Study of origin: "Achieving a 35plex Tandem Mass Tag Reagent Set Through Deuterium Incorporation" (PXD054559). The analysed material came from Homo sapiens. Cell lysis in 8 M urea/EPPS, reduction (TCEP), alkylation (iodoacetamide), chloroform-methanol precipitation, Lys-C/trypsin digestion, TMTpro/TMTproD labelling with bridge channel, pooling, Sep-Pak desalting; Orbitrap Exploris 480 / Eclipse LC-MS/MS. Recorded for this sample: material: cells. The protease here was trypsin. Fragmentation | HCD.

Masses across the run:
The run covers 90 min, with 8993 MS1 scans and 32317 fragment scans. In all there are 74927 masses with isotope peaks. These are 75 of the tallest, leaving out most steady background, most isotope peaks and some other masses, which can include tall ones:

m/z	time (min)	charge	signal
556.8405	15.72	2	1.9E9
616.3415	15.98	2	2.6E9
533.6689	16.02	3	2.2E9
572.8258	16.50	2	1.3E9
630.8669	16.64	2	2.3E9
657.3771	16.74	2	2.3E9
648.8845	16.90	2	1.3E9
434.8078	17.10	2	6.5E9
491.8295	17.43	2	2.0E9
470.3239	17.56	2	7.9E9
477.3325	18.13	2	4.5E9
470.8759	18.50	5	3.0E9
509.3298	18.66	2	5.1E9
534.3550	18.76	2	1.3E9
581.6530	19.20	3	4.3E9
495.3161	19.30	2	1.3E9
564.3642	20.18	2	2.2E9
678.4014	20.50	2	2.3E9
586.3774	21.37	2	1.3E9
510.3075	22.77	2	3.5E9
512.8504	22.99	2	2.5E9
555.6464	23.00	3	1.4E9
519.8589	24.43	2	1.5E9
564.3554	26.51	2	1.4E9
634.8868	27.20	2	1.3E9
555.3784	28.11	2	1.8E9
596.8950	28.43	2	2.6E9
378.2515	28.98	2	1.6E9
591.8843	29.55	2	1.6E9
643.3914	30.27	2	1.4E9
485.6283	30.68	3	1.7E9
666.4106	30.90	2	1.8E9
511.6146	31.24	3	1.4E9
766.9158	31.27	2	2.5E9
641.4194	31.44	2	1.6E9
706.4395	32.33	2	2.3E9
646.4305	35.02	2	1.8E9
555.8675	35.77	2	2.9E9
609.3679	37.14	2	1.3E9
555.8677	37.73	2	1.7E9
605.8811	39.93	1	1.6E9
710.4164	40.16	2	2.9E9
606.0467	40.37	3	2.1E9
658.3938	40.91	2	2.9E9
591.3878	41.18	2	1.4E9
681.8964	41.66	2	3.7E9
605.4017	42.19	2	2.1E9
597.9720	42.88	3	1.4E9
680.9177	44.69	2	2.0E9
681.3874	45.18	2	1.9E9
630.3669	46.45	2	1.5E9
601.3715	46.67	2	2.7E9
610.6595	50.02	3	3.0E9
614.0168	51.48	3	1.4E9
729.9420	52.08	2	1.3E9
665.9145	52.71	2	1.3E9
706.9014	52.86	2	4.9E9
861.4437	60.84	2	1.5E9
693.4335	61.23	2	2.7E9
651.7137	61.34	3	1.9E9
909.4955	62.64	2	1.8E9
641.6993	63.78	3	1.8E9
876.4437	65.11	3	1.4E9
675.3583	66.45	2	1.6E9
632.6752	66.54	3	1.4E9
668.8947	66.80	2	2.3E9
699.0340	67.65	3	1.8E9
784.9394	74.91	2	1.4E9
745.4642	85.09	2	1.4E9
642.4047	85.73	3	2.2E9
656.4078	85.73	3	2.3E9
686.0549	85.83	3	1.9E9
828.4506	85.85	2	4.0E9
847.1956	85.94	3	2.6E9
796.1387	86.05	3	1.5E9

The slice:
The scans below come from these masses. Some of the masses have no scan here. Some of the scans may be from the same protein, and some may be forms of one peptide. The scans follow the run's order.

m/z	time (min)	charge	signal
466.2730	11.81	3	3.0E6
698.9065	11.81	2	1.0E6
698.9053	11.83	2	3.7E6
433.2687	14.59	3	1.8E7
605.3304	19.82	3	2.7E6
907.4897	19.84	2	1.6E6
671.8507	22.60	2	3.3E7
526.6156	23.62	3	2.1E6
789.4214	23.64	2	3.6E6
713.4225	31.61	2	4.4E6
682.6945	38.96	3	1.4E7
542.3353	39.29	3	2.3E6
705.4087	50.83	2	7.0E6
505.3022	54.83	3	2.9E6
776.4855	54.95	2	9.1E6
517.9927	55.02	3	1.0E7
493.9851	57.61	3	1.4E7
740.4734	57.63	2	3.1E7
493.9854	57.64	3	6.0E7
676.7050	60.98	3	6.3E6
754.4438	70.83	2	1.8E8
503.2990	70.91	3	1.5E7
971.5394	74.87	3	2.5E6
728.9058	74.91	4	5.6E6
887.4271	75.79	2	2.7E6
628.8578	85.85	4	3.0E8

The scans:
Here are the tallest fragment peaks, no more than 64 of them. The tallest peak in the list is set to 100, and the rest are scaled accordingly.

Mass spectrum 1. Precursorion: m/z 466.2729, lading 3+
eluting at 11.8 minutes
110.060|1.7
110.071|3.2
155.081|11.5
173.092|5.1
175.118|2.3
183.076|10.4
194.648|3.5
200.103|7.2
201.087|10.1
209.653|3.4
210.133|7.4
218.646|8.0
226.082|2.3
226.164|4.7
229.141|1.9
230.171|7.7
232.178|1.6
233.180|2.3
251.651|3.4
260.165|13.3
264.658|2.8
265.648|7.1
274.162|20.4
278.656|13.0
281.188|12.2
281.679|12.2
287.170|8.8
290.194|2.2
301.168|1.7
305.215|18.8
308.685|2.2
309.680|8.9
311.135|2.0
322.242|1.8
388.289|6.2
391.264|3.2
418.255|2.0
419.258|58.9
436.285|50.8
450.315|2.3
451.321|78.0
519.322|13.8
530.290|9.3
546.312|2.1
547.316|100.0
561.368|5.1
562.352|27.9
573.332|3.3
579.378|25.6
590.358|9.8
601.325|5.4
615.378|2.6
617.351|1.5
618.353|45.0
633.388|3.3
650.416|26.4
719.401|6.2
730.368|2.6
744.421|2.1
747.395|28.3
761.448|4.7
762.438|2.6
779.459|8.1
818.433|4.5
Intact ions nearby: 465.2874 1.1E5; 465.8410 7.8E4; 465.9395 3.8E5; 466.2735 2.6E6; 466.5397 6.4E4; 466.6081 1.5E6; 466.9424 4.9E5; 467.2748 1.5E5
Candidates, best first:
- [TMTpro]-NQAEAQK[TMTpro], high, 99%
Protein: Nectin-2 (NECTIN2, Q92692)
Peak assignments:
110.060|1.7 [n/a]
110.071|3.2 [n/a]
155.081|11.5 [n/a]
173.092|5.1 [internal-AE-CO]
175.118|2.3 [n/a]
183.076|10.4 [internal-AE-H2O]
194.648|3.5 [n/a]
200.103|7.2 [internal-QA]
201.087|10.1 [internal-AE]
209.653|3.4 [n/a]
210.133|7.4 [n/a]
218.646|8.0 [n/a]
226.082|2.3 [n/a]
226.164|4.7 [y1++]
229.141|1.9 [n/a]
230.171|7.7 [n/a]
232.178|1.6 [n/a]
233.180|2.3 [n/a]
251.651|3.4 [n/a]
260.165|13.3 [n/a]
264.658|2.8 [n/a]
265.648|7.1 [n/a]
274.162|20.4 [n/a]
278.656|13.0 [n/a]
281.188|12.2 [n/a]
281.679|12.2 [y2-NH3++]
287.170|8.8 [n/a]
290.194|2.2 [y2++]
301.168|1.7 [n/a]
305.215|18.8 [cleaved tag]
308.685|2.2 [n/a]
309.680|8.9 [n/a]
311.135|2.0 [n/a]
322.242|1.8 [n/a]
388.289|6.2 [n/a]
391.264|3.2 [a1]
418.255|2.0 [n/a]
419.258|58.9 [b1]
436.285|50.8 [n/a]
450.315|2.3 [n/a]
451.321|78.0 [y1]
519.322|13.8 [a2]
530.290|9.3 [b2-NH3]
546.312|2.1 [n/a]
547.316|100.0 [b2]
561.368|5.1 [y2-H2O]
562.352|27.9 [y2-NH3]
573.332|3.3 [n/a]
579.378|25.6 [y2]
590.358|9.8 [a3]
601.325|5.4 [b3-NH3]
615.378|2.6 [n/a]
617.351|1.5 [n/a]
618.353|45.0 [b3]
633.388|3.3 [y3-NH3]
650.416|26.4 [y3]
719.401|6.2 [a4]
730.368|2.6 [b4-NH3]
744.421|2.1 [n/a]
747.395|28.3 [b4]
761.448|4.7 [y4-H2O]
762.438|2.6 [y4-NH3]
779.459|8.1 [y4]
818.433|4.5 [b5]

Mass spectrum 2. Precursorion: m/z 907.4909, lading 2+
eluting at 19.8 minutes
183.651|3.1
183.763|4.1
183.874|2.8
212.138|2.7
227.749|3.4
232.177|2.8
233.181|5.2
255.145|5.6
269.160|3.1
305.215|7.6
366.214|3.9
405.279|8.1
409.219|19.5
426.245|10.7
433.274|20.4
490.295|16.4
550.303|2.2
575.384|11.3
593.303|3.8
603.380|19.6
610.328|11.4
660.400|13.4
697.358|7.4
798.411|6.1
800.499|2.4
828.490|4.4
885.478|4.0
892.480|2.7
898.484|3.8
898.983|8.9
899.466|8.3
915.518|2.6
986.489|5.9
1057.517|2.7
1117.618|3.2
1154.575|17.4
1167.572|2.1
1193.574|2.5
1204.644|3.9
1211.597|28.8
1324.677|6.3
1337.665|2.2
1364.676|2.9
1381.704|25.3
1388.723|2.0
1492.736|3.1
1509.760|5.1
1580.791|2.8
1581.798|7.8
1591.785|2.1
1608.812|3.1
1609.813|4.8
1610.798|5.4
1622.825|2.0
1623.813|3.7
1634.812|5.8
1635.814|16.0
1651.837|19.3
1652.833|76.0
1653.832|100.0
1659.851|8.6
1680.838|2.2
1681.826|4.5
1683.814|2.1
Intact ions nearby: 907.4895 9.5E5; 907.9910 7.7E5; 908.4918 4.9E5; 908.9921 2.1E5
Candidates, best first:
- [TMTpro]-QGLGPASTTSPSPGPR, high, 99%
Protein: Rho GTPase-activating protein 4 (ARHGAP4, P98171)
Peak assignments:
183.651|3.1 [n/a]
183.763|4.1 [n/a]
183.874|2.8 [n/a]
212.138|2.7 [n/a]
227.749|3.4 [n/a]
232.177|2.8 [n/a]
233.181|5.2 [n/a]
255.145|5.6 [y2-NH3]
269.160|3.1 [n/a]
305.215|7.6 [cleaved tag]
366.214|3.9 [n/a]
405.279|8.1 [a1]
409.219|19.5 [y4-NH3]
426.245|10.7 [y4]
433.274|20.4 [b1]
490.295|16.4 [b2]
550.303|2.2 [n/a]
575.384|11.3 [a3]
593.303|3.8 [y6-NH3]
603.380|19.6 [b3]
610.328|11.4 [y6]
660.400|13.4 [b4]
697.358|7.4 [y7]
798.411|6.1 [y8]
800.499|2.4 [a6]
828.490|4.4 [b6]
885.478|4.0 [n/a]
892.480|2.7 [n/a]
898.484|3.8 [prec-H2O++]
898.983|8.9 [prec-NH3++]
899.466|8.3 [y9]
915.518|2.6 [b7]
986.489|5.9 [y10]
1057.517|2.7 [y11]
1117.618|3.2 [b9]
1154.575|17.4 [y12]
1167.572|2.1 [n/a]
1193.574|2.5 [y13-H2O]
1204.644|3.9 [b10]
1211.597|28.8 [y13]
1324.677|6.3 [y14]
1337.665|2.2 [n/a]
1364.676|2.9 [y15-NH3]
1381.704|25.3 [y15]
1388.723|2.0 [b12]
1492.736|3.1 [n/a]
1509.760|5.1 [n/a]
1580.791|2.8 [n/a]
1581.798|7.8 [n/a]
1591.785|2.1 [n/a]
1608.812|3.1 [n/a]
1609.813|4.8 [n/a]
1610.798|5.4 [n/a]
1622.825|2.0 [b15-NH3]
1623.813|3.7 [n/a]
1634.812|5.8 [n/a]
1635.814|16.0 [n/a]
1651.837|19.3 [n/a]
1652.833|76.0 [n/a]
1653.832|100.0 [n/a]
1659.851|8.6 [n/a]
1680.838|2.2 [n/a]
1681.826|4.5 [n/a]
1683.814|2.1 [n/a]

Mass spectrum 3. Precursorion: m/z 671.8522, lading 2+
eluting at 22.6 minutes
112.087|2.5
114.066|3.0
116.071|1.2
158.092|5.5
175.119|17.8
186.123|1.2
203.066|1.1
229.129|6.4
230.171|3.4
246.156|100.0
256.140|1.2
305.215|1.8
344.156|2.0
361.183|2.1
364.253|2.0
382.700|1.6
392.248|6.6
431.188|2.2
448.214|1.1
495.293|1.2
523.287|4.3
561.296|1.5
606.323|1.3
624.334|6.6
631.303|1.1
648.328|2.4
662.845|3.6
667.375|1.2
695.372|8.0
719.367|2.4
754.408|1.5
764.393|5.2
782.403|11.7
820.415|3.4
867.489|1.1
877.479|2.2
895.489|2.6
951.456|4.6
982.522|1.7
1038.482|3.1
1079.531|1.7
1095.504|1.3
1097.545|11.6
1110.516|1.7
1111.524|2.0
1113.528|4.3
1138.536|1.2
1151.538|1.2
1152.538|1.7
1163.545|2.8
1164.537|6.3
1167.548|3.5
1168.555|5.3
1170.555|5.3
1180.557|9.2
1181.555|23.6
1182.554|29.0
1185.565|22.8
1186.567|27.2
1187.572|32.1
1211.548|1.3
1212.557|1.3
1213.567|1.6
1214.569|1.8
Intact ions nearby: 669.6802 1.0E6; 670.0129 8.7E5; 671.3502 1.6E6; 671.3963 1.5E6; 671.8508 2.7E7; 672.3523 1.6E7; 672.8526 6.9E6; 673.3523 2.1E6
Candidates, best first:
- [TMTpro]-SMTASLSDAR, high, 99%
Protein: Protein transport protein Sec24A (SEC24A, O95486)
Peak assignments:
112.087|2.5 [immonium R-NH3]
114.066|3.0 [n/a]
116.071|1.2 [n/a]
158.092|5.5 [y1-NH3]
175.119|17.8 [y1]
186.123|1.2 [n/a]
203.066|1.1 [internal-SD]
229.129|6.4 [y2-NH3]
230.171|3.4 [n/a]
246.156|100.0 [y2]
256.140|1.2 [n/a]
305.215|1.8 [cleaved tag]
344.156|2.0 [y3-NH3]
361.183|2.1 [y3]
364.253|2.0 [a1]
382.700|1.6 [n/a]
392.248|6.6 [b1]
431.188|2.2 [y4-NH3]
448.214|1.1 [y4]
495.293|1.2 [a2]
523.287|4.3 [b2]
561.296|1.5 [y5]
606.323|1.3 [b3-H2O]
624.334|6.6 [b3]
631.303|1.1 [y6-NH3]
648.328|2.4 [y6]
662.845|3.6 [prec-H2O++]
667.375|1.2 [a4]
695.372|8.0 [b4]
719.367|2.4 [y7]
754.408|1.5 [a5]
764.393|5.2 [b5-H2O]
782.403|11.7 [b5]
820.415|3.4 [y8]
867.489|1.1 [a6]
877.479|2.2 [b6-H2O]
895.489|2.6 [b6]
951.456|4.6 [y9]
982.522|1.7 [b7]
1038.482|3.1 [n/a]
1079.531|1.7 [b8-H2O]
1095.504|1.3 [n/a]
1097.545|11.6 [b8]
1110.516|1.7 [n/a]
1111.524|2.0 [n/a]
1113.528|4.3 [n/a]
1138.536|1.2 [n/a]
1151.538|1.2 [n/a]
1152.538|1.7 [n/a]
1163.545|2.8 [n/a]
1164.537|6.3 [n/a]
1167.548|3.5 [n/a]
1168.555|5.3 [n/a]
1170.555|5.3 [n/a]
1180.557|9.2 [n/a]
1181.555|23.6 [n/a]
1182.554|29.0 [n/a]
1185.565|22.8 [n/a]
1186.567|27.2 [n/a]
1187.572|32.1 [n/a]
1211.548|1.3 [n/a]
1212.557|1.3 [n/a]
1213.567|1.6 [n/a]
1214.569|1.8 [n/a]

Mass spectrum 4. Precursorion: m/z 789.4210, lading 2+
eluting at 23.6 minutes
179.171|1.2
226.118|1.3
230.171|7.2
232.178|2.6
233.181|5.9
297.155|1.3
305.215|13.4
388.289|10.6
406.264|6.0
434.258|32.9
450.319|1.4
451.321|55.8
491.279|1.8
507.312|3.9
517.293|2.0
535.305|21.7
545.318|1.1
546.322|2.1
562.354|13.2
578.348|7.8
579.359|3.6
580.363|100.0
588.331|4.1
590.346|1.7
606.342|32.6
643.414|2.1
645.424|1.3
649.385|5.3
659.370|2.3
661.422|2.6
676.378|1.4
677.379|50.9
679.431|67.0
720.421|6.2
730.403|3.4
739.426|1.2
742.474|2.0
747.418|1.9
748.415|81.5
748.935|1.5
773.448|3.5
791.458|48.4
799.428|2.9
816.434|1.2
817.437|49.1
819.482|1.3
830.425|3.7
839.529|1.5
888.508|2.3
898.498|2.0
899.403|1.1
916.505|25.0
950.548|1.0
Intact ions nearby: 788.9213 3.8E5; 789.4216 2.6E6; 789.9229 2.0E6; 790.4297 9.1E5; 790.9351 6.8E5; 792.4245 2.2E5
Candidates, best first:
- [TMTpro]-ETAAAC[Trioxidation]VEK[TMTpro], fairly high, 90%
Protein: Translin (TSN, Q15631)
Peak assignments:
179.171|1.2 [n/a]
226.118|1.3 [n/a]
230.171|7.2 [n/a]
232.178|2.6 [n/a]
233.181|5.9 [n/a]
297.155|1.3 [n/a]
305.215|13.4 [cleaved tag]
388.289|10.6 [n/a]
406.264|6.0 [a1]
434.258|32.9 [b1]
450.319|1.4 [n/a]
451.321|55.8 [y1]
491.279|1.8 [n/a]
507.312|3.9 [a2]
517.293|2.0 [b2-H2O]
535.305|21.7 [b2]
545.318|1.1 [n/a]
546.322|2.1 [n/a]
562.354|13.2 [y2-H2O]
578.348|7.8 [a3]
579.359|3.6 [n/a]
580.363|100.0 [y2]
588.331|4.1 [b3-H2O]
590.346|1.7 [n/a]
606.342|32.6 [b3]
643.414|2.1 [n/a]
645.424|1.3 [n/a]
649.385|5.3 [a4]
659.370|2.3 [b4-H2O]
661.422|2.6 [y3-H2O]
676.378|1.4 [n/a]
677.379|50.9 [b4]
679.431|67.0 [y3]
720.421|6.2 [a5]
730.403|3.4 [b5-H2O]
739.426|1.2 [n/a]
742.474|2.0 [n/a]
747.418|1.9 [n/a]
748.415|81.5 [b5]
748.935|1.5 [n/a]
773.448|3.5 [n/a]
791.458|48.4 [n/a]
799.428|2.9 [n/a]
816.434|1.2 [n/a]
817.437|49.1 [n/a]
819.482|1.3 [n/a]
830.425|3.7 [y4]
839.529|1.5 [n/a]
888.508|2.3 [n/a]
898.498|2.0 [n/a]
899.403|1.1 [b6]
916.505|25.0 [n/a]
950.548|1.0 [n/a]

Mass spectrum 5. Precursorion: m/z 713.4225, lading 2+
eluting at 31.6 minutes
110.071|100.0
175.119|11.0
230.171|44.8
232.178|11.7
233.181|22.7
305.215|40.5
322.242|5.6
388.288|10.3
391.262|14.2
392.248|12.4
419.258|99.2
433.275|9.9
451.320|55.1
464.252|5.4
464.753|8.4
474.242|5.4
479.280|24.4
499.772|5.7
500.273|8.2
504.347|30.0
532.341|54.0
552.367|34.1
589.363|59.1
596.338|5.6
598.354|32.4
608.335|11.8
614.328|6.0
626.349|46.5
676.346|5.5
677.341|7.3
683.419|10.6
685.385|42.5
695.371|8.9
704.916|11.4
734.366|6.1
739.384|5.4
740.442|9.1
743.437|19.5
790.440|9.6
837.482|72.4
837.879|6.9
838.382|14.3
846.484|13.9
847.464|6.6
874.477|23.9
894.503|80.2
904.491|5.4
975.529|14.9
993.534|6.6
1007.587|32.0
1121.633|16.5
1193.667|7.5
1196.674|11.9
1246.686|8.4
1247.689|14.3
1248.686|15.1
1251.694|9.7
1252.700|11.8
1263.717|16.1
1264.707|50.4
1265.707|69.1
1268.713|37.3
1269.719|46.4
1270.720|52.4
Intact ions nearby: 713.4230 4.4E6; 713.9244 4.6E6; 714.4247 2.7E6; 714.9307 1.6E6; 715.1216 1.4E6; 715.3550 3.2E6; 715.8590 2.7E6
Candidates, best first:
- [TMTpro]-NLGPGMTK[TMTpro], high, 99%
Protein: Vinculin (VCL, P18206)
Peak assignments:
110.071|100.0 [n/a]
175.119|11.0 [n/a]
230.171|44.8 [n/a]
232.178|11.7 [n/a]
233.181|22.7 [n/a]
305.215|40.5 [cleaved tag]
322.242|5.6 [n/a]
388.288|10.3 [n/a]
391.262|14.2 [a1]
392.248|12.4 [n/a]
419.258|99.2 [b1]
433.275|9.9 [n/a]
451.320|55.1 [y1]
464.252|5.4 [n/a]
464.753|8.4 [n/a]
474.242|5.4 [n/a]
479.280|24.4 [n/a]
499.772|5.7 [n/a]
500.273|8.2 [n/a]
504.347|30.0 [a2]
532.341|54.0 [b2]
552.367|34.1 [y2]
589.363|59.1 [b3]
596.338|5.6 [n/a]
598.354|32.4 [n/a]
608.335|11.8 [n/a]
614.328|6.0 [n/a]
626.349|46.5 [n/a]
676.346|5.5 [n/a]
677.341|7.3 [n/a]
683.419|10.6 [n/a]
685.385|42.5 [n/a]
695.371|8.9 [n/a]
704.916|11.4 [prec-NH3++]
734.366|6.1 [n/a]
739.384|5.4 [n/a]
740.442|9.1 [n/a]
743.437|19.5 [b5]
790.440|9.6 [n/a]
837.482|72.4 [y5]
837.879|6.9 [n/a]
838.382|14.3 [n/a]
846.484|13.9 [a6]
847.464|6.6 [n/a]
874.477|23.9 [b6]
894.503|80.2 [y6]
904.491|5.4 [n/a]
975.529|14.9 [b7]
993.534|6.6 [n/a]
1007.587|32.0 [y7]
1121.633|16.5 [n/a]
1193.667|7.5 [n/a]
1196.674|11.9 [n/a]
1246.686|8.4 [n/a]
1247.689|14.3 [n/a]
1248.686|15.1 [n/a]
1251.694|9.7 [n/a]
1252.700|11.8 [n/a]
1263.717|16.1 [n/a]
1264.707|50.4 [n/a]
1265.707|69.1 [n/a]
1268.713|37.3 [n/a]
1269.719|46.4 [n/a]
1270.720|52.4 [n/a]

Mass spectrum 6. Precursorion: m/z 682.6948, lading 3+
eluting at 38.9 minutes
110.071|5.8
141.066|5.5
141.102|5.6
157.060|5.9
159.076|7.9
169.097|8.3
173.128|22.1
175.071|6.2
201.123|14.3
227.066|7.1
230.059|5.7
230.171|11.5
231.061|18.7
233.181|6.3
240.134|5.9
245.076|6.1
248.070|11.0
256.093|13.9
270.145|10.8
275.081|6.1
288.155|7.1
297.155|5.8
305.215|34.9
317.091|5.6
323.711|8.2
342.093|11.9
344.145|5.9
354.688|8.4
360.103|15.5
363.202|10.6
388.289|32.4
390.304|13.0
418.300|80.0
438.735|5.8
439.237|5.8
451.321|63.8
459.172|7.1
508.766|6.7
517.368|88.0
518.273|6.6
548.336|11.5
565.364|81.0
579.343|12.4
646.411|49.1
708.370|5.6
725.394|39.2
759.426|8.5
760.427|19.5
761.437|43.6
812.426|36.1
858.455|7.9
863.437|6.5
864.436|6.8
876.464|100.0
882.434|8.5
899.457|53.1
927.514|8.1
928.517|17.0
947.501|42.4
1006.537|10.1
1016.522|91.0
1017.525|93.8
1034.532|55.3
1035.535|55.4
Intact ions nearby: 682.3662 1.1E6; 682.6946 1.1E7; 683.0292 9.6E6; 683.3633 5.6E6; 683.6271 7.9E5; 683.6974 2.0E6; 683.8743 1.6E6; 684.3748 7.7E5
Candidates, best first:
- [TMTpro]-IVEDDASISSC[Carbamidomethyl]NK[TMTpro], high, 99%
Protein: Wings apart-like protein homolog (WAPL, Q7Z5K2)
Peak assignments:
110.071|5.8 [n/a]
141.066|5.5 [internal-AS-H2O]
141.102|5.6 [n/a]
157.060|5.9 [internal-SS-H2O]
159.076|7.9 [internal-AS]
169.097|8.3 [n/a]
173.128|22.1 [internal-SI-CO]
175.071|6.2 [internal-SS]
201.123|14.3 [internal-SI]
227.066|7.1 [internal-ED-H2O]
230.059|5.7 [internal-SC[Carbamidomethyl]-H2O]
230.171|11.5 [n/a]
231.061|18.7 [internal-DD]
233.181|6.3 [n/a]
240.134|5.9 [n/a]
245.076|6.1 [internal-ED]
248.070|11.0 [internal-SC[Carbamidomethyl]]
256.093|13.9 [n/a]
270.145|10.8 [internal-SIS-H2O]
275.081|6.1 [internal-C[Carbamidomethyl]N]
288.155|7.1 [internal-SIS]
297.155|5.8 [n/a]
305.215|34.9 [cleaved tag]
317.091|5.6 [n/a]
323.711|8.2 [n/a]
342.093|11.9 [internal-EDD-H2O]
344.145|5.9 [internal-VED]
354.688|8.4 [y3-NH3++]
360.103|15.5 [internal-EDD]
363.202|10.6 [y3++]
388.289|32.4 [n/a]
390.304|13.0 [a1]
418.300|80.0 [b1]
438.735|5.8 [n/a]
439.237|5.8 [n/a]
451.321|63.8 [y1]
459.172|7.1 [internal-VEDD]
508.766|6.7 [n/a]
517.368|88.0 [b2]
518.273|6.6 [n/a]
548.336|11.5 [y2-NH3]
565.364|81.0 [y2]
579.343|12.4 [n/a]
646.411|49.1 [b3]
708.370|5.6 [y3-NH3]
725.394|39.2 [y3]
759.426|8.5 [n/a]
760.427|19.5 [n/a]
761.437|43.6 [b4]
812.426|36.1 [y4]
858.455|7.9 [b5-H2O]
863.437|6.5 [n/a]
864.436|6.8 [n/a]
876.464|100.0 [b5]
882.434|8.5 [y5-NH3]
899.457|53.1 [y5]
927.514|8.1 [n/a]
928.517|17.0 [n/a]
947.501|42.4 [b6]
1006.537|10.1 [a7]
1016.522|91.0 [b7-H2O]
1017.525|93.8 [b7-H2O M+1]
1034.532|55.3 [b7]
1035.535|55.4 [b7 M+1]

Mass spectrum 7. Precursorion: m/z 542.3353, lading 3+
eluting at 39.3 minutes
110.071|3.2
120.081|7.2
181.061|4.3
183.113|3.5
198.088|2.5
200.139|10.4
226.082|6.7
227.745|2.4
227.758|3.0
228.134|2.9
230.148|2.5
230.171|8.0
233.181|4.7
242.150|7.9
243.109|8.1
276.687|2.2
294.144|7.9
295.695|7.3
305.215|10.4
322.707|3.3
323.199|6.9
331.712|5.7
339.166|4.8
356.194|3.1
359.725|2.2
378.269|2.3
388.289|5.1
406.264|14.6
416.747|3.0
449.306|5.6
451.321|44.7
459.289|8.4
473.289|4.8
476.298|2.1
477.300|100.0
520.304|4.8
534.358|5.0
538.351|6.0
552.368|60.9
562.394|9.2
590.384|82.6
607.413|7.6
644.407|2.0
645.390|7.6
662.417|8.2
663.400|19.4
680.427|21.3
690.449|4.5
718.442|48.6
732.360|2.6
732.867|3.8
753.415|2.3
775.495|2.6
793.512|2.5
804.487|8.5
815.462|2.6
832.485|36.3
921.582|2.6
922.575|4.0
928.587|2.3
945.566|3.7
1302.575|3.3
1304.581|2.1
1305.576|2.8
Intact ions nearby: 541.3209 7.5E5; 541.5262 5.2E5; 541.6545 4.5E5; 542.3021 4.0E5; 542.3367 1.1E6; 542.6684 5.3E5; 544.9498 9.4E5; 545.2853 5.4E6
Candidates, best first:
- [TMTpro]-TALQNLQTK[TMTpro], high, 99%
Protein: Vinculin (VCL, P18206)
Peak assignments:
110.071|3.2 [n/a]
120.081|7.2 [n/a]
181.061|4.3 [n/a]
183.113|3.5 [n/a]
198.088|2.5 [n/a]
200.139|10.4 [internal-NL-CO]
226.082|6.7 [n/a]
227.745|2.4 [n/a]
227.758|3.0 [n/a]
228.134|2.9 [internal-NL]
230.148|2.5 [n/a]
230.171|8.0 [n/a]
233.181|4.7 [n/a]
242.150|7.9 [internal-LQ]
243.109|8.1 [internal-QN]
276.687|2.2 [y2++]
294.144|7.9 [n/a]
295.695|7.3 [n/a]
305.215|10.4 [cleaved tag]
322.707|3.3 [n/a]
323.199|6.9 [n/a]
331.712|5.7 [y3-H2O++]
339.166|4.8 [n/a]
356.194|3.1 [internal-LQN]
359.725|2.2 [n/a]
378.269|2.3 [a1]
388.289|5.1 [n/a]
406.264|14.6 [b1]
416.747|3.0 [n/a]
449.306|5.6 [a2]
451.321|44.7 [y1]
459.289|8.4 [b2-H2O]
473.289|4.8 [n/a]
476.298|2.1 [n/a]
477.300|100.0 [b2]
520.304|4.8 [n/a]
534.358|5.0 [y2-H2O]
538.351|6.0 [n/a]
552.368|60.9 [y2]
562.394|9.2 [a3]
590.384|82.6 [b3]
607.413|7.6 [n/a]
644.407|2.0 [n/a]
645.390|7.6 [n/a]
662.417|8.2 [y3-H2O]
663.400|19.4 [y3-NH3]
680.427|21.3 [y3]
690.449|4.5 [a4]
718.442|48.6 [b4]
732.360|2.6 [n/a]
732.867|3.8 [n/a]
753.415|2.3 [n/a]
775.495|2.6 [y4-H2O]
793.512|2.5 [y4]
804.487|8.5 [a5]
815.462|2.6 [b5-NH3]
832.485|36.3 [b5]
921.582|2.6 [n/a]
922.575|4.0 [n/a]
928.587|2.3 [n/a]
945.566|3.7 [b6]
1302.575|3.3 [n/a]
1304.581|2.1 [n/a]
1305.576|2.8 [n/a]

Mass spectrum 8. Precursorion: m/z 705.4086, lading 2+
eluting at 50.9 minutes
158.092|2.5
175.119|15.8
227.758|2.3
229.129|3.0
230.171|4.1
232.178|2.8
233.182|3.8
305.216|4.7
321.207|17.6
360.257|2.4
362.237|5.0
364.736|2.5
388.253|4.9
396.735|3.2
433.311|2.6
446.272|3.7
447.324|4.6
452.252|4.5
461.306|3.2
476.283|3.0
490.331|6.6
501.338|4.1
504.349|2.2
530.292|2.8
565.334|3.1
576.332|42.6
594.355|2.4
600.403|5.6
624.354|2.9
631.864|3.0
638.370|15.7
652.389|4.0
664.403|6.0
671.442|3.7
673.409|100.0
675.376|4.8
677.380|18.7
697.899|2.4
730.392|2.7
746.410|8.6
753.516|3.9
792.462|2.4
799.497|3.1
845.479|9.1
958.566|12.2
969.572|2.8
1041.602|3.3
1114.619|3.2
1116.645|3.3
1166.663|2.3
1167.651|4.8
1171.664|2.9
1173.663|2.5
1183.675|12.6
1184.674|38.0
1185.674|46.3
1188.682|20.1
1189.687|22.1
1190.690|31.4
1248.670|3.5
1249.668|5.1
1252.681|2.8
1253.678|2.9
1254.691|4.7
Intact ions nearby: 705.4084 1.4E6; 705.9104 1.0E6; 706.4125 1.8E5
Candidates, best first:
- [TMTpro]-M[Oxidation]LVAGATSIAR, fairly high, 90%
Protein: Vinculin (VCL, P18206)
Peak assignments:
158.092|2.5 [y1-NH3]
175.119|15.8 [y1]
227.758|2.3 [n/a]
229.129|3.0 [y2-NH3]
230.171|4.1 [n/a]
232.178|2.8 [n/a]
233.182|3.8 [n/a]
305.216|4.7 [cleaved tag]
321.207|17.6 [n/a]
360.257|2.4 [n/a]
362.237|5.0 [n/a]
364.736|2.5 [n/a]
388.253|4.9 [n/a]
396.735|3.2 [n/a]
433.311|2.6 [n/a]
446.272|3.7 [y4]
447.324|4.6 [n/a]
452.252|4.5 [b1]
461.306|3.2 [n/a]
476.283|3.0 [n/a]
490.331|6.6 [n/a]
501.338|4.1 [b2-CH4SO]
504.349|2.2 [n/a]
530.292|2.8 [y5-NH3]
565.334|3.1 [b2]
576.332|42.6 [n/a]
594.355|2.4 [n/a]
600.403|5.6 [b3-CH4SO]
624.354|2.9 [n/a]
631.864|3.0 [n/a]
638.370|15.7 [n/a]
652.389|4.0 [n/a]
664.403|6.0 [b3]
671.442|3.7 [b4-CH4SO]
673.409|100.0 [prec-CH4SO++]
675.376|4.8 [y7]
677.380|18.7 [n/a]
697.899|2.4 [n/a]
730.392|2.7 [n/a]
746.410|8.6 [y8]
753.516|3.9 [n/a]
792.462|2.4 [b5]
799.497|3.1 [b6-CH4SO]
845.479|9.1 [y9]
958.566|12.2 [y10]
969.572|2.8 [n/a]
1041.602|3.3 [n/a]
1114.619|3.2 [n/a]
1116.645|3.3 [n/a]
1166.663|2.3 [n/a]
1167.651|4.8 [n/a]
1171.664|2.9 [n/a]
1173.663|2.5 [n/a]
1183.675|12.6 [n/a]
1184.674|38.0 [n/a]
1185.674|46.3 [n/a]
1188.682|20.1 [n/a]
1189.687|22.1 [n/a]
1190.690|31.4 [n/a]
1248.670|3.5 [n/a]
1249.668|5.1 [n/a]
1252.681|2.8 [n/a]
1253.678|2.9 [n/a]
1254.691|4.7 [n/a]

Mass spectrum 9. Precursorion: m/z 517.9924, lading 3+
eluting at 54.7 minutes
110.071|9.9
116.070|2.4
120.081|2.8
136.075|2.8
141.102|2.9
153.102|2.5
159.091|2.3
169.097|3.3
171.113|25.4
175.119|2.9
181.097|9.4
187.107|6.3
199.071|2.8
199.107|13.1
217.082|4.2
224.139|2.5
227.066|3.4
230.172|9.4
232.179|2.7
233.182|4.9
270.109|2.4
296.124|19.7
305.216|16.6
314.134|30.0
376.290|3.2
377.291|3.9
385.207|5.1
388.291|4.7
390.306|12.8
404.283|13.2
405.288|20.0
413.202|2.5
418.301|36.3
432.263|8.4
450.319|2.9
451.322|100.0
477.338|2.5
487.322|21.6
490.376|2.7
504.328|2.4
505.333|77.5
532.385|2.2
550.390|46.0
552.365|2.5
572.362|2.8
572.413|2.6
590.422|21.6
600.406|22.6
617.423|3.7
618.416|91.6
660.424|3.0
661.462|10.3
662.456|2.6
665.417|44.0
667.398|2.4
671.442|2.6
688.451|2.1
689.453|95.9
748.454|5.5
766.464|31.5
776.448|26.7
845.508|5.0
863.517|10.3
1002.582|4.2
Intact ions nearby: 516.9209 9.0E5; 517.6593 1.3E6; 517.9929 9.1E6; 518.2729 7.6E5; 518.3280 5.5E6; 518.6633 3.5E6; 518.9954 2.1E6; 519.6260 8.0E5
Candidates, best first:
- [TMTpro]-ISLAPTDVK[TMTpro], high, 99%
Protein: Ataxin-2-like protein (ATXN2L, Q8WWM7)
Peak assignments:
110.071|9.9 [n/a]
116.070|2.4 [n/a]
120.081|2.8 [n/a]
136.075|2.8 [n/a]
141.102|2.9 [internal-AP-CO]
153.102|2.5 [n/a]
159.091|2.3 [n/a]
169.097|3.3 [internal-AP]
171.113|25.4 [internal-PT-CO]
175.119|2.9 [n/a]
181.097|9.4 [internal-PT-H2O]
187.107|6.3 [n/a]
199.071|2.8 [internal-TD-H2O]
199.107|13.1 [internal-PT]
217.082|4.2 [internal-TD]
224.139|2.5 [n/a]
227.066|3.4 [n/a]
230.172|9.4 [n/a]
232.179|2.7 [n/a]
233.182|4.9 [n/a]
270.109|2.4 [n/a]
296.124|19.7 [internal-PTD-H2O]
305.216|16.6 [cleaved tag]
314.134|30.0 [internal-PTD]
376.290|3.2 [n/a]
377.291|3.9 [n/a]
385.207|5.1 [n/a]
388.291|4.7 [n/a]
390.306|12.8 [a1]
404.283|13.2 [n/a]
405.288|20.0 [n/a]
413.202|2.5 [internal-PTDV]
418.301|36.3 [b1]
432.263|8.4 [y5++]
450.319|2.9 [n/a]
451.322|100.0 [y1]
477.338|2.5 [a2]
487.322|21.6 [b2-H2O]
490.376|2.7 [n/a]
504.328|2.4 [n/a]
505.333|77.5 [b2]
532.385|2.2 [n/a]
550.390|46.0 [y2]
552.365|2.5 [n/a]
572.362|2.8 [n/a]
572.413|2.6 [n/a]
590.422|21.6 [a3]
600.406|22.6 [b3-H2O]
617.423|3.7 [n/a]
618.416|91.6 [b3]
660.424|3.0 [n/a]
661.462|10.3 [a4]
662.456|2.6 [n/a]
665.417|44.0 [y3]
667.398|2.4 [n/a]
671.442|2.6 [b4-H2O]
688.451|2.1 [n/a]
689.453|95.9 [b4]
748.454|5.5 [y4-H2O]
766.464|31.5 [y4]
776.448|26.7 [n/a]
845.508|5.0 [y5-H2O]
863.517|10.3 [y5]
1002.582|4.2 [b7]

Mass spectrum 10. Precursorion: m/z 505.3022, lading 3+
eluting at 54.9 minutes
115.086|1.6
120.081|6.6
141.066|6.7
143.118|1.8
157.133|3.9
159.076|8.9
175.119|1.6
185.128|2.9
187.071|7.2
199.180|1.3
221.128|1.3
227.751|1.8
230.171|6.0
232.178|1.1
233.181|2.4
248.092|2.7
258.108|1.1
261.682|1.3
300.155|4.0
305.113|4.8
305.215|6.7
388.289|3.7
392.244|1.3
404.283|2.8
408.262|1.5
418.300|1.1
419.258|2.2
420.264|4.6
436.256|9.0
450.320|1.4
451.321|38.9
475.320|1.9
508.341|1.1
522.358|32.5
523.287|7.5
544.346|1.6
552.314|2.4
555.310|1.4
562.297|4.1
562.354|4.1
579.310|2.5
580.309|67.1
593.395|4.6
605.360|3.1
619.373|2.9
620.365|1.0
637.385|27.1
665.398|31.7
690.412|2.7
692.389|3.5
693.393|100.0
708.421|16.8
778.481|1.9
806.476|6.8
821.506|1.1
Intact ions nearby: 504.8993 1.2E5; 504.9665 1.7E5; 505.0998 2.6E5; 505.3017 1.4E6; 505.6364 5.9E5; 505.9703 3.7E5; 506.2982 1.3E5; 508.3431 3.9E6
Candidates, best first:
- [TMTpro]-MSGLIADAK[TMTpro], high, 99%
Protein: Proteasome subunit alpha type-5 (PSMA5, P28066)
Peak assignments:
115.086|1.6 [n/a]
120.081|6.6 [n/a]
141.066|6.7 [n/a]
143.118|1.8 [n/a]
157.133|3.9 [internal-IA-CO]
159.076|8.9 [internal-AD-CO]
175.119|1.6 [n/a]
185.128|2.9 [internal-IA]
187.071|7.2 [internal-AD]
199.180|1.3 [n/a]
221.128|1.3 [n/a]
227.751|1.8 [n/a]
230.171|6.0 [n/a]
232.178|1.1 [n/a]
233.181|2.4 [n/a]
248.092|2.7 [n/a]
258.108|1.1 [internal-ADA]
261.682|1.3 [y2++]
300.155|4.0 [internal-IAD]
305.113|4.8 [n/a]
305.215|6.7 [cleaved tag]
388.289|3.7 [n/a]
392.244|1.3 [n/a]
404.283|2.8 [n/a]
408.262|1.5 [a1]
418.300|1.1 [n/a]
419.258|2.2 [n/a]
420.264|4.6 [n/a]
436.256|9.0 [b1]
450.320|1.4 [n/a]
451.321|38.9 [y1]
475.320|1.9 [n/a]
508.341|1.1 [n/a]
522.358|32.5 [y2]
523.287|7.5 [b2]
544.346|1.6 [n/a]
552.314|2.4 [a3]
555.310|1.4 [n/a]
562.297|4.1 [b3-H2O]
562.354|4.1 [n/a]
579.310|2.5 [n/a]
580.309|67.1 [b3]
593.395|4.6 [n/a]
605.360|3.1 [n/a]
619.373|2.9 [y3-H2O]
620.365|1.0 [n/a]
637.385|27.1 [y3]
665.398|31.7 [a4]
690.412|2.7 [y4-H2O]
692.389|3.5 [n/a]
693.393|100.0 [b4]
708.421|16.8 [y4]
778.481|1.9 [a5]
806.476|6.8 [b5]
821.506|1.1 [y5]

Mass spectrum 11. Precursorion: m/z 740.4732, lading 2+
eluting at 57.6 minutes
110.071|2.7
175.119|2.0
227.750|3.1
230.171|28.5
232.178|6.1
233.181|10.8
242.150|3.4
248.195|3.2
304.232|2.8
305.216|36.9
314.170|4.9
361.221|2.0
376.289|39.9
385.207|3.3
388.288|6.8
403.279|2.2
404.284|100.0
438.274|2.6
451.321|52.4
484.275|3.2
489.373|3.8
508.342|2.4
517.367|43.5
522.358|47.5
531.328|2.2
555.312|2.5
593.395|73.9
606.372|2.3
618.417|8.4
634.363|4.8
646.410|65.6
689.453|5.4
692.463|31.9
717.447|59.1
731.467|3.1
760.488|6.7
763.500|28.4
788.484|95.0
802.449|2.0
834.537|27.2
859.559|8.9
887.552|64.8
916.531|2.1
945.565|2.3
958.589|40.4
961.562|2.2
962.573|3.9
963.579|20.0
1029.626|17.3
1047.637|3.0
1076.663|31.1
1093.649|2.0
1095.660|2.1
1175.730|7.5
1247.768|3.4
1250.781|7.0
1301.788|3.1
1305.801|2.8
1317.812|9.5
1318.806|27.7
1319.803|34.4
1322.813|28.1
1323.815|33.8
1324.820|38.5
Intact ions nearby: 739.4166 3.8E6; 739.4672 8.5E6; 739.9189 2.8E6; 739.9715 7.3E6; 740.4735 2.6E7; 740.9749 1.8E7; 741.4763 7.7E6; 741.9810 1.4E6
Candidates, best first:
- [TMTpro]-VLEAAVAAK[TMTpro], high, 99%
Protein: Translation initiation factor eIF2B subunit alpha (EIF2B1, Q14232)
Peak assignments:
110.071|2.7 [n/a]
175.119|2.0 [n/a]
227.750|3.1 [n/a]
230.171|28.5 [n/a]
232.178|6.1 [n/a]
233.181|10.8 [n/a]
242.150|3.4 [internal-AAV]
248.195|3.2 [n/a]
304.232|2.8 [n/a]
305.216|36.9 [cleaved tag]
314.170|4.9 [internal-LEA]
361.221|2.0 [n/a]
376.289|39.9 [a1]
385.207|3.3 [internal-LEAA]
388.288|6.8 [n/a]
403.279|2.2 [n/a]
404.284|100.0 [b1]
438.274|2.6 [n/a]
451.321|52.4 [y1]
484.275|3.2 [n/a]
489.373|3.8 [a2]
508.342|2.4 [n/a]
517.367|43.5 [b2]
522.358|47.5 [y2]
531.328|2.2 [n/a]
555.312|2.5 [n/a]
593.395|73.9 [y3]
606.372|2.3 [n/a]
618.417|8.4 [a3]
634.363|4.8 [n/a]
646.410|65.6 [b3]
689.453|5.4 [a4]
692.463|31.9 [y4]
717.447|59.1 [b4]
731.467|3.1 [prec-H2O++]
760.488|6.7 [a5]
763.500|28.4 [y5]
788.484|95.0 [b5]
802.449|2.0 [n/a]
834.537|27.2 [y6]
859.559|8.9 [a6]
887.552|64.8 [b6]
916.531|2.1 [n/a]
945.565|2.3 [y7-H2O]
958.589|40.4 [b7]
961.562|2.2 [n/a]
962.573|3.9 [n/a]
963.579|20.0 [y7]
1029.626|17.3 [b8]
1047.637|3.0 [n/a]
1076.663|31.1 [y8]
1093.649|2.0 [n/a]
1095.660|2.1 [n/a]
1175.730|7.5 [n/a]
1247.768|3.4 [n/a]
1250.781|7.0 [n/a]
1301.788|3.1 [n/a]
1305.801|2.8 [n/a]
1317.812|9.5 [n/a]
1318.806|27.7 [n/a]
1319.803|34.4 [n/a]
1322.813|28.1 [n/a]
1323.815|33.8 [n/a]
1324.820|38.5 [n/a]

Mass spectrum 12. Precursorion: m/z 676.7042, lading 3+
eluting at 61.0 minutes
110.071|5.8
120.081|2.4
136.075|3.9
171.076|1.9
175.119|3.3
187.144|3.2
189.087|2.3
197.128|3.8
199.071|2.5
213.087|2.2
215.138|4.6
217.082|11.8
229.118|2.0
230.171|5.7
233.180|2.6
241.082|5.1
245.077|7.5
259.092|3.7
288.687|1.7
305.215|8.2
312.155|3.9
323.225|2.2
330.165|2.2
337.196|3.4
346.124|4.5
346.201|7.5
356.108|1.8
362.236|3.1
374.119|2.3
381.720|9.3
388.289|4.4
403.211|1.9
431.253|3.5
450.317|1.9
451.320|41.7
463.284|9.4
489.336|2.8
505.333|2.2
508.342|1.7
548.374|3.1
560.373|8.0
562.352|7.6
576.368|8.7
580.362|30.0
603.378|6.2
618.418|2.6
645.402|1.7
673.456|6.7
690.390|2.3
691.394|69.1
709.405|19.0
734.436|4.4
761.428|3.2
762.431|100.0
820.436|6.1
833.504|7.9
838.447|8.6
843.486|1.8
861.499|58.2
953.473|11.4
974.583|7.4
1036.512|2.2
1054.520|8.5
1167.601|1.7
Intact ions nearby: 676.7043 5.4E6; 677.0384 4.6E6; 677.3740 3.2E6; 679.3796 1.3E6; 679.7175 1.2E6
Candidates, best first:
- [TMTpro]-GTLDAVLTDEEEK[TMTpro], high, 99%
Protein: eEF1A lysine and N-terminal methyltransferase (METTL13, Q8N6R0)
Peak assignments:
110.071|5.8 [n/a]
120.081|2.4 [n/a]
136.075|3.9 [n/a]
171.076|1.9 [n/a]
175.119|3.3 [n/a]
187.144|3.2 [internal-TL-CO]
189.087|2.3 [internal-TD-CO]
197.128|3.8 [internal-TL-H2O]
199.071|2.5 [internal-TD-H2O]
213.087|2.2 [n/a]
215.138|4.6 [internal-TL]
217.082|11.8 [internal-TD]
229.118|2.0 [internal-LD]
230.171|5.7 [n/a]
233.180|2.6 [n/a]
241.082|5.1 [internal-EE-H2O]
245.077|7.5 [internal-DE]
259.092|3.7 [internal-EE]
288.687|1.7 [n/a]
305.215|8.2 [cleaved tag]
312.155|3.9 [internal-TLD-H2O]
323.225|2.2 [n/a]
330.165|2.2 [internal-TLD]
337.196|3.4 [n/a]
346.124|4.5 [internal-TDE]
346.201|7.5 [y3-H2O++]
356.108|1.8 [internal-DEE-H2O]
362.236|3.1 [b1]
374.119|2.3 [internal-DEE]
381.720|9.3 [n/a]
388.289|4.4 [n/a]
403.211|1.9 [n/a]
431.253|3.5 [n/a]
450.317|1.9 [n/a]
451.320|41.7 [y1]
463.284|9.4 [b2]
489.336|2.8 [n/a]
505.333|2.2 [n/a]
508.342|1.7 [n/a]
548.374|3.1 [a3]
560.373|8.0 [n/a]
562.352|7.6 [y2-H2O]
576.368|8.7 [b3]
580.362|30.0 [y2]
603.378|6.2 [n/a]
618.418|2.6 [n/a]
645.402|1.7 [n/a]
673.456|6.7 [n/a]
690.390|2.3 [n/a]
691.394|69.1 [b4]
709.405|19.0 [y3]
734.436|4.4 [a5]
761.428|3.2 [n/a]
762.431|100.0 [b5]
820.436|6.1 [y4-H2O]
833.504|7.9 [a6]
838.447|8.6 [y4]
843.486|1.8 [b6-H2O]
861.499|58.2 [b6]
953.473|11.4 [y5]
974.583|7.4 [b7]
1036.512|2.2 [y6-H2O]
1054.520|8.5 [y6]
1167.601|1.7 [y7]

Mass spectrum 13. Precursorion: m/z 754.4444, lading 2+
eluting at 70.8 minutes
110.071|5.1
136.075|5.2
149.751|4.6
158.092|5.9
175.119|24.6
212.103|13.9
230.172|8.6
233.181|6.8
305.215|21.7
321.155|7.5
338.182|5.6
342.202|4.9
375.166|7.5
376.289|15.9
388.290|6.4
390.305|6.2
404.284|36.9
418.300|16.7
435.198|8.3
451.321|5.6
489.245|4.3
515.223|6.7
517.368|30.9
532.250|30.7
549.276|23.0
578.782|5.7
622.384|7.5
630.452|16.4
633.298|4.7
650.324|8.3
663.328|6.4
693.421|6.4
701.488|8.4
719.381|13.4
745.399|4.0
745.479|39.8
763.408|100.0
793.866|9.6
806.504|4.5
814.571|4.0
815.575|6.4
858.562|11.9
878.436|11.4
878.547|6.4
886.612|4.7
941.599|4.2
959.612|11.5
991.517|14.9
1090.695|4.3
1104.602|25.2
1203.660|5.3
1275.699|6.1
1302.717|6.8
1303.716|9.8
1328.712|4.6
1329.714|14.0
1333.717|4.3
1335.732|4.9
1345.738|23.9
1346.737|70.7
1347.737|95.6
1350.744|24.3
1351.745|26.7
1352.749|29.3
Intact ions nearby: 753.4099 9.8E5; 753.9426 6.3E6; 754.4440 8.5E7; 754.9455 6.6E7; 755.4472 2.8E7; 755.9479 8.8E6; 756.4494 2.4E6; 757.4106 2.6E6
Candidates, best first:
- [TMTpro]-VILDLTPNYR, high, 99%
Protein: Amino acid transporter heavy chain SLC3A2 (SLC3A2, P08195)
Peak assignments:
110.071|5.1 [n/a]
136.075|5.2 [immonium Y]
149.751|4.6 [n/a]
158.092|5.9 [y1-NH3]
175.119|24.6 [y1]
212.103|13.9 [internal-PN]
230.172|8.6 [n/a]
233.181|6.8 [n/a]
305.215|21.7 [cleaved tag]
321.155|7.5 [y2-NH3]
338.182|5.6 [y2]
342.202|4.9 [internal-ILD]
375.166|7.5 [internal-PNY]
376.289|15.9 [a1]
388.290|6.4 [n/a]
390.305|6.2 [n/a]
404.284|36.9 [b1]
418.300|16.7 [n/a]
435.198|8.3 [y3-NH3]
451.321|5.6 [n/a]
489.245|4.3 [n/a]
515.223|6.7 [n/a]
517.368|30.9 [b2]
532.250|30.7 [y4-NH3]
549.276|23.0 [y4]
578.782|5.7 [n/a]
622.384|7.5 [n/a]
630.452|16.4 [b3]
633.298|4.7 [y5-NH3]
650.324|8.3 [y5]
663.328|6.4 [n/a]
693.421|6.4 [n/a]
701.488|8.4 [n/a]
719.381|13.4 [n/a]
745.399|4.0 [y6-H2O]
745.479|39.8 [b4]
763.408|100.0 [y6]
793.866|9.6 [n/a]
806.504|4.5 [n/a]
814.571|4.0 [n/a]
815.575|6.4 [n/a]
858.562|11.9 [b5]
878.436|11.4 [y7]
878.547|6.4 [n/a]
886.612|4.7 [n/a]
941.599|4.2 [b6-H2O]
959.612|11.5 [b6]
991.517|14.9 [y8]
1090.695|4.3 [n/a]
1104.602|25.2 [y9]
1203.660|5.3 [n/a]
1275.699|6.1 [n/a]
1302.717|6.8 [n/a]
1303.716|9.8 [n/a]
1328.712|4.6 [n/a]
1329.714|14.0 [n/a]
1333.717|4.3 [n/a]
1335.732|4.9 [n/a]
1345.738|23.9 [n/a]
1346.737|70.7 [n/a]
1347.737|95.6 [n/a]
1350.744|24.3 [n/a]
1351.745|26.7 [n/a]
1352.749|29.3 [n/a]

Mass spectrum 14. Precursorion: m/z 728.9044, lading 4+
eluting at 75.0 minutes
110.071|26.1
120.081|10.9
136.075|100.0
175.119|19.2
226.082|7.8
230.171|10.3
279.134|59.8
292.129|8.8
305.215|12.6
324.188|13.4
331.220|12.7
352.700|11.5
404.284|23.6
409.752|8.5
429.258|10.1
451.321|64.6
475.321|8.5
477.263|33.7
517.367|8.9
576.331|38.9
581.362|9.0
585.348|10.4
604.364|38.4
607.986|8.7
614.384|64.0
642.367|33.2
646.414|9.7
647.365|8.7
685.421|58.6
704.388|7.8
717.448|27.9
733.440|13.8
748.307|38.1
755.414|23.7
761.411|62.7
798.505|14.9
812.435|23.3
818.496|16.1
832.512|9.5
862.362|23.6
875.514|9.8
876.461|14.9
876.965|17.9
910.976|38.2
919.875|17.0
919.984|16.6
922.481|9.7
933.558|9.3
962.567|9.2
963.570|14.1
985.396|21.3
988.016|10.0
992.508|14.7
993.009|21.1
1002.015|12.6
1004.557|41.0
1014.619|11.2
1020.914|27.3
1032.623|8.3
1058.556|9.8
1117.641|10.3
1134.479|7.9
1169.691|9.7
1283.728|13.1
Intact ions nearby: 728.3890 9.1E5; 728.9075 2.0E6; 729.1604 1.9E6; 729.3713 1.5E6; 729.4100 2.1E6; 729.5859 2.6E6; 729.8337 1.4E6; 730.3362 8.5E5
Candidates, best first:
- [TMTpro]-VLESVTVHNPENQSYLIAYK[TMTpro], high, 99%
Protein: Wings apart-like protein homolog (WAPL, Q7Z5K2)
Peak assignments:
110.071|26.1 [immonium H]
120.081|10.9 [n/a]
136.075|100.0 [immonium Y]
175.119|19.2 [n/a]
226.082|7.8 [n/a]
230.171|10.3 [n/a]
279.134|59.8 [n/a]
292.129|8.8 [n/a]
305.215|12.6 [cleaved tag]
324.188|13.4 [n/a]
331.220|12.7 [n/a]
352.700|11.5 [n/a]
404.284|23.6 [b1]
409.752|8.5 [n/a]
429.258|10.1 [n/a]
451.321|64.6 [y1]
475.321|8.5 [n/a]
477.263|33.7 [n/a]
517.367|8.9 [b2]
576.331|38.9 [n/a]
581.362|9.0 [n/a]
585.348|10.4 [b8++]
604.364|38.4 [n/a]
607.986|8.7 [n/a]
614.384|64.0 [y2]
642.367|33.2 [b9++]
646.414|9.7 [b3]
647.365|8.7 [n/a]
685.421|58.6 [y3]
704.388|7.8 [n/a]
717.448|27.9 [n/a]
733.440|13.8 [b4]
748.307|38.1 [n/a]
755.414|23.7 [b11++]
761.411|62.7 [n/a]
798.505|14.9 [y4]
812.435|23.3 [b12++]
818.496|16.1 [n/a]
832.512|9.5 [b5]
862.362|23.6 [n/a]
875.514|9.8 [n/a]
876.461|14.9 [b13++]
876.965|17.9 [b13++ M+1]
910.976|38.2 [b14-H2O++]
919.875|17.0 [n/a]
919.984|16.6 [b14++]
922.481|9.7 [n/a]
933.558|9.3 [b6]
962.567|9.2 [n/a]
963.570|14.1 [n/a]
985.396|21.3 [n/a]
988.016|10.0 [n/a]
992.508|14.7 [b15-H2O++]
993.009|21.1 [b15-NH3++]
1002.015|12.6 [n/a]
1004.557|41.0 [n/a]
1014.619|11.2 [b7-H2O]
1020.914|27.3 [n/a]
1032.623|8.3 [b7]
1058.556|9.8 [n/a]
1117.641|10.3 [n/a]
1134.479|7.9 [n/a]
1169.691|9.7 [b8]
1283.728|13.1 [b9]

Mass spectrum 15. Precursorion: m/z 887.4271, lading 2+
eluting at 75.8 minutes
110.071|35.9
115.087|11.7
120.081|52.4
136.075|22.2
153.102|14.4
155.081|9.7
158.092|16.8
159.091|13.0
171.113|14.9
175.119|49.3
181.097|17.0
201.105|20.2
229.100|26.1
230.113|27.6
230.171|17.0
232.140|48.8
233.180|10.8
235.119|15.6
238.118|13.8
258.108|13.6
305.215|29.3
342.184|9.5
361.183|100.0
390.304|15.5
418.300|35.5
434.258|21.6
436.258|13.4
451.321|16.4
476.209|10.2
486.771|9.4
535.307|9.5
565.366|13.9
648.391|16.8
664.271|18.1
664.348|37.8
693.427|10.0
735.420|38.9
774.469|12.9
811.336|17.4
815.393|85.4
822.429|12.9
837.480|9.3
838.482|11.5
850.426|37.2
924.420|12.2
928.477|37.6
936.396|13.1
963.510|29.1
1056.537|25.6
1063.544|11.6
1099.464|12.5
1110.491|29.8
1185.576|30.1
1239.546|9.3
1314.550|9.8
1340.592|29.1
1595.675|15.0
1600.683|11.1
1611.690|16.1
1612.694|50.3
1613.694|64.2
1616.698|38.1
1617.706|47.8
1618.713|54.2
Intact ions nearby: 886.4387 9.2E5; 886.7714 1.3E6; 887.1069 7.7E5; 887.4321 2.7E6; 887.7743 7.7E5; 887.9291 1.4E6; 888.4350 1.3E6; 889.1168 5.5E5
Candidates, best first:
- [TMTpro]-ETEWLFGMDEGR, high, 99%
Protein: eEF1A lysine and N-terminal methyltransferase (METTL13, Q8N6R0)
Peak assignments:
110.071|35.9 [n/a]
115.087|11.7 [n/a]
120.081|52.4 [immonium F]
136.075|22.2 [n/a]
153.102|14.4 [n/a]
155.081|9.7 [n/a]
158.092|16.8 [y1-NH3]
159.091|13.0 [immonium W]
171.113|14.9 [n/a]
175.119|49.3 [y1]
181.097|17.0 [n/a]
201.105|20.2 [n/a]
229.100|26.1 [n/a]
230.113|27.6 [n/a]
230.171|17.0 [n/a]
232.140|48.8 [y2]
233.180|10.8 [n/a]
235.119|15.6 [n/a]
238.118|13.8 [n/a]
258.108|13.6 [n/a]
305.215|29.3 [cleaved tag]
342.184|9.5 [n/a]
361.183|100.0 [y3]
390.304|15.5 [n/a]
418.300|35.5 [n/a]
434.258|21.6 [b1]
436.258|13.4 [n/a]
451.321|16.4 [n/a]
476.209|10.2 [y4]
486.771|9.4 [n/a]
535.307|9.5 [b2]
565.366|13.9 [n/a]
648.391|16.8 [n/a]
664.271|18.1 [y6]
664.348|37.8 [b3]
693.427|10.0 [n/a]
735.420|38.9 [n/a]
774.469|12.9 [n/a]
811.336|17.4 [y7]
815.393|85.4 [n/a]
822.429|12.9 [a4]
837.480|9.3 [n/a]
838.482|11.5 [n/a]
850.426|37.2 [b4]
924.420|12.2 [y8]
928.477|37.6 [n/a]
936.396|13.1 [n/a]
963.510|29.1 [b5]
1056.537|25.6 [n/a]
1063.544|11.6 [n/a]
1099.464|12.5 [n/a]
1110.491|29.8 [n/a]
1185.576|30.1 [n/a]
1239.546|9.3 [y10]
1314.550|9.8 [n/a]
1340.592|29.1 [y11]
1595.675|15.0 [n/a]
1600.683|11.1 [n/a]
1611.690|16.1 [n/a]
1612.694|50.3 [n/a]
1613.694|64.2 [n/a]
1616.698|38.1 [n/a]
1617.706|47.8 [n/a]
1618.713|54.2 [n/a]

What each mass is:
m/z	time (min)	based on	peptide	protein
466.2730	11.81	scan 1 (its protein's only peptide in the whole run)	[TMTpro]-NQAEAQK[TMTpro]	NECTIN2 (rests on one peptide)
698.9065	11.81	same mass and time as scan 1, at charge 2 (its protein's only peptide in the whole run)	[TMTpro]-NQAEAQK[TMTpro]	NECTIN2 (rests on one peptide)
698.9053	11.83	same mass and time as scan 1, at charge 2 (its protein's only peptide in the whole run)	[TMTpro]-NQAEAQK[TMTpro]	NECTIN2 (rests on one peptide)
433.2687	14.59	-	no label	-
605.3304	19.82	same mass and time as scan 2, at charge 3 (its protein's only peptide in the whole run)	[TMTpro]-QGLGPASTTSPSPGPR	ARHGAP4 (rests on one peptide)
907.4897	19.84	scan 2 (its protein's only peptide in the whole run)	[TMTpro]-QGLGPASTTSPSPGPR	ARHGAP4 (rests on one peptide)
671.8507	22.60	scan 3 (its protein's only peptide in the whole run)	[TMTpro]-SMTASLSDAR	SEC24A (rests on one peptide)
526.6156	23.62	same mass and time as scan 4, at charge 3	[TMTpro]-ETAAAC[Trioxidation]VEK[TMTpro]	TSN
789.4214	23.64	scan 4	[TMTpro]-ETAAAC[Trioxidation]VEK[TMTpro]	TSN
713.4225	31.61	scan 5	[TMTpro]-NLGPGMTK[TMTpro]	VCL
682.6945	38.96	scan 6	[TMTpro]-IVEDDASISSC[Carbamidomethyl]NK[TMTpro]	WAPL
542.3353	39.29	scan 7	[TMTpro]-TALQNLQTK[TMTpro]	VCL
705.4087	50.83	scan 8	[TMTpro]-M[Oxidation]LVAGATSIAR	VCL
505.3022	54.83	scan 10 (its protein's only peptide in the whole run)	[TMTpro]-MSGLIADAK[TMTpro]	PSMA5 (rests on one peptide)
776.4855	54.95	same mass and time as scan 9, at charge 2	[TMTpro]-ISLAPTDVK[TMTpro]	ATXN2L
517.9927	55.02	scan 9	[TMTpro]-ISLAPTDVK[TMTpro]	ATXN2L
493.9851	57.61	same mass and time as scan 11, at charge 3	[TMTpro]-VLEAAVAAK[TMTpro]	EIF2B1
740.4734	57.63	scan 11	[TMTpro]-VLEAAVAAK[TMTpro]	EIF2B1
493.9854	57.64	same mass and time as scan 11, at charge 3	[TMTpro]-VLEAAVAAK[TMTpro]	EIF2B1
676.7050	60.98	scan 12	[TMTpro]-GTLDAVLTDEEEK[TMTpro]	METTL13
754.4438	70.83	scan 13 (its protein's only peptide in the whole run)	[TMTpro]-VILDLTPNYR	SLC3A2 (rests on one peptide)
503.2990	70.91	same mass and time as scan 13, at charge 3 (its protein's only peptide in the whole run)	[TMTpro]-VILDLTPNYR	SLC3A2 (rests on one peptide)
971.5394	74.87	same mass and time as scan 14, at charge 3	[TMTpro]-VLESVTVHNPENQSYLIAYK[TMTpro]	WAPL
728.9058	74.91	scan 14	[TMTpro]-VLESVTVHNPENQSYLIAYK[TMTpro]	WAPL
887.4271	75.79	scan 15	[TMTpro]-ETEWLFGMDEGR	METTL13
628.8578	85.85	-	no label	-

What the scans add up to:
- Scans 5, 7 and 8: 3 peptides of Vinculin (VCL, P18206). These scans cover residues 163-170, 468-476 and 748-758 of its 1134 residues.
- Scans 6 and 14: 2 peptides of Wings apart-like protein homolog (WAPL, Q7Z5K2). These scans cover residues 150-162 and 857-876 of its 1190 residues.
- Scans 12 and 15: 2 peptides of eEF1A lysine and N-terminal methyltransferase (METTL13, Q8N6R0). These scans cover residues 122-134 and 310-321 of its 699 residues.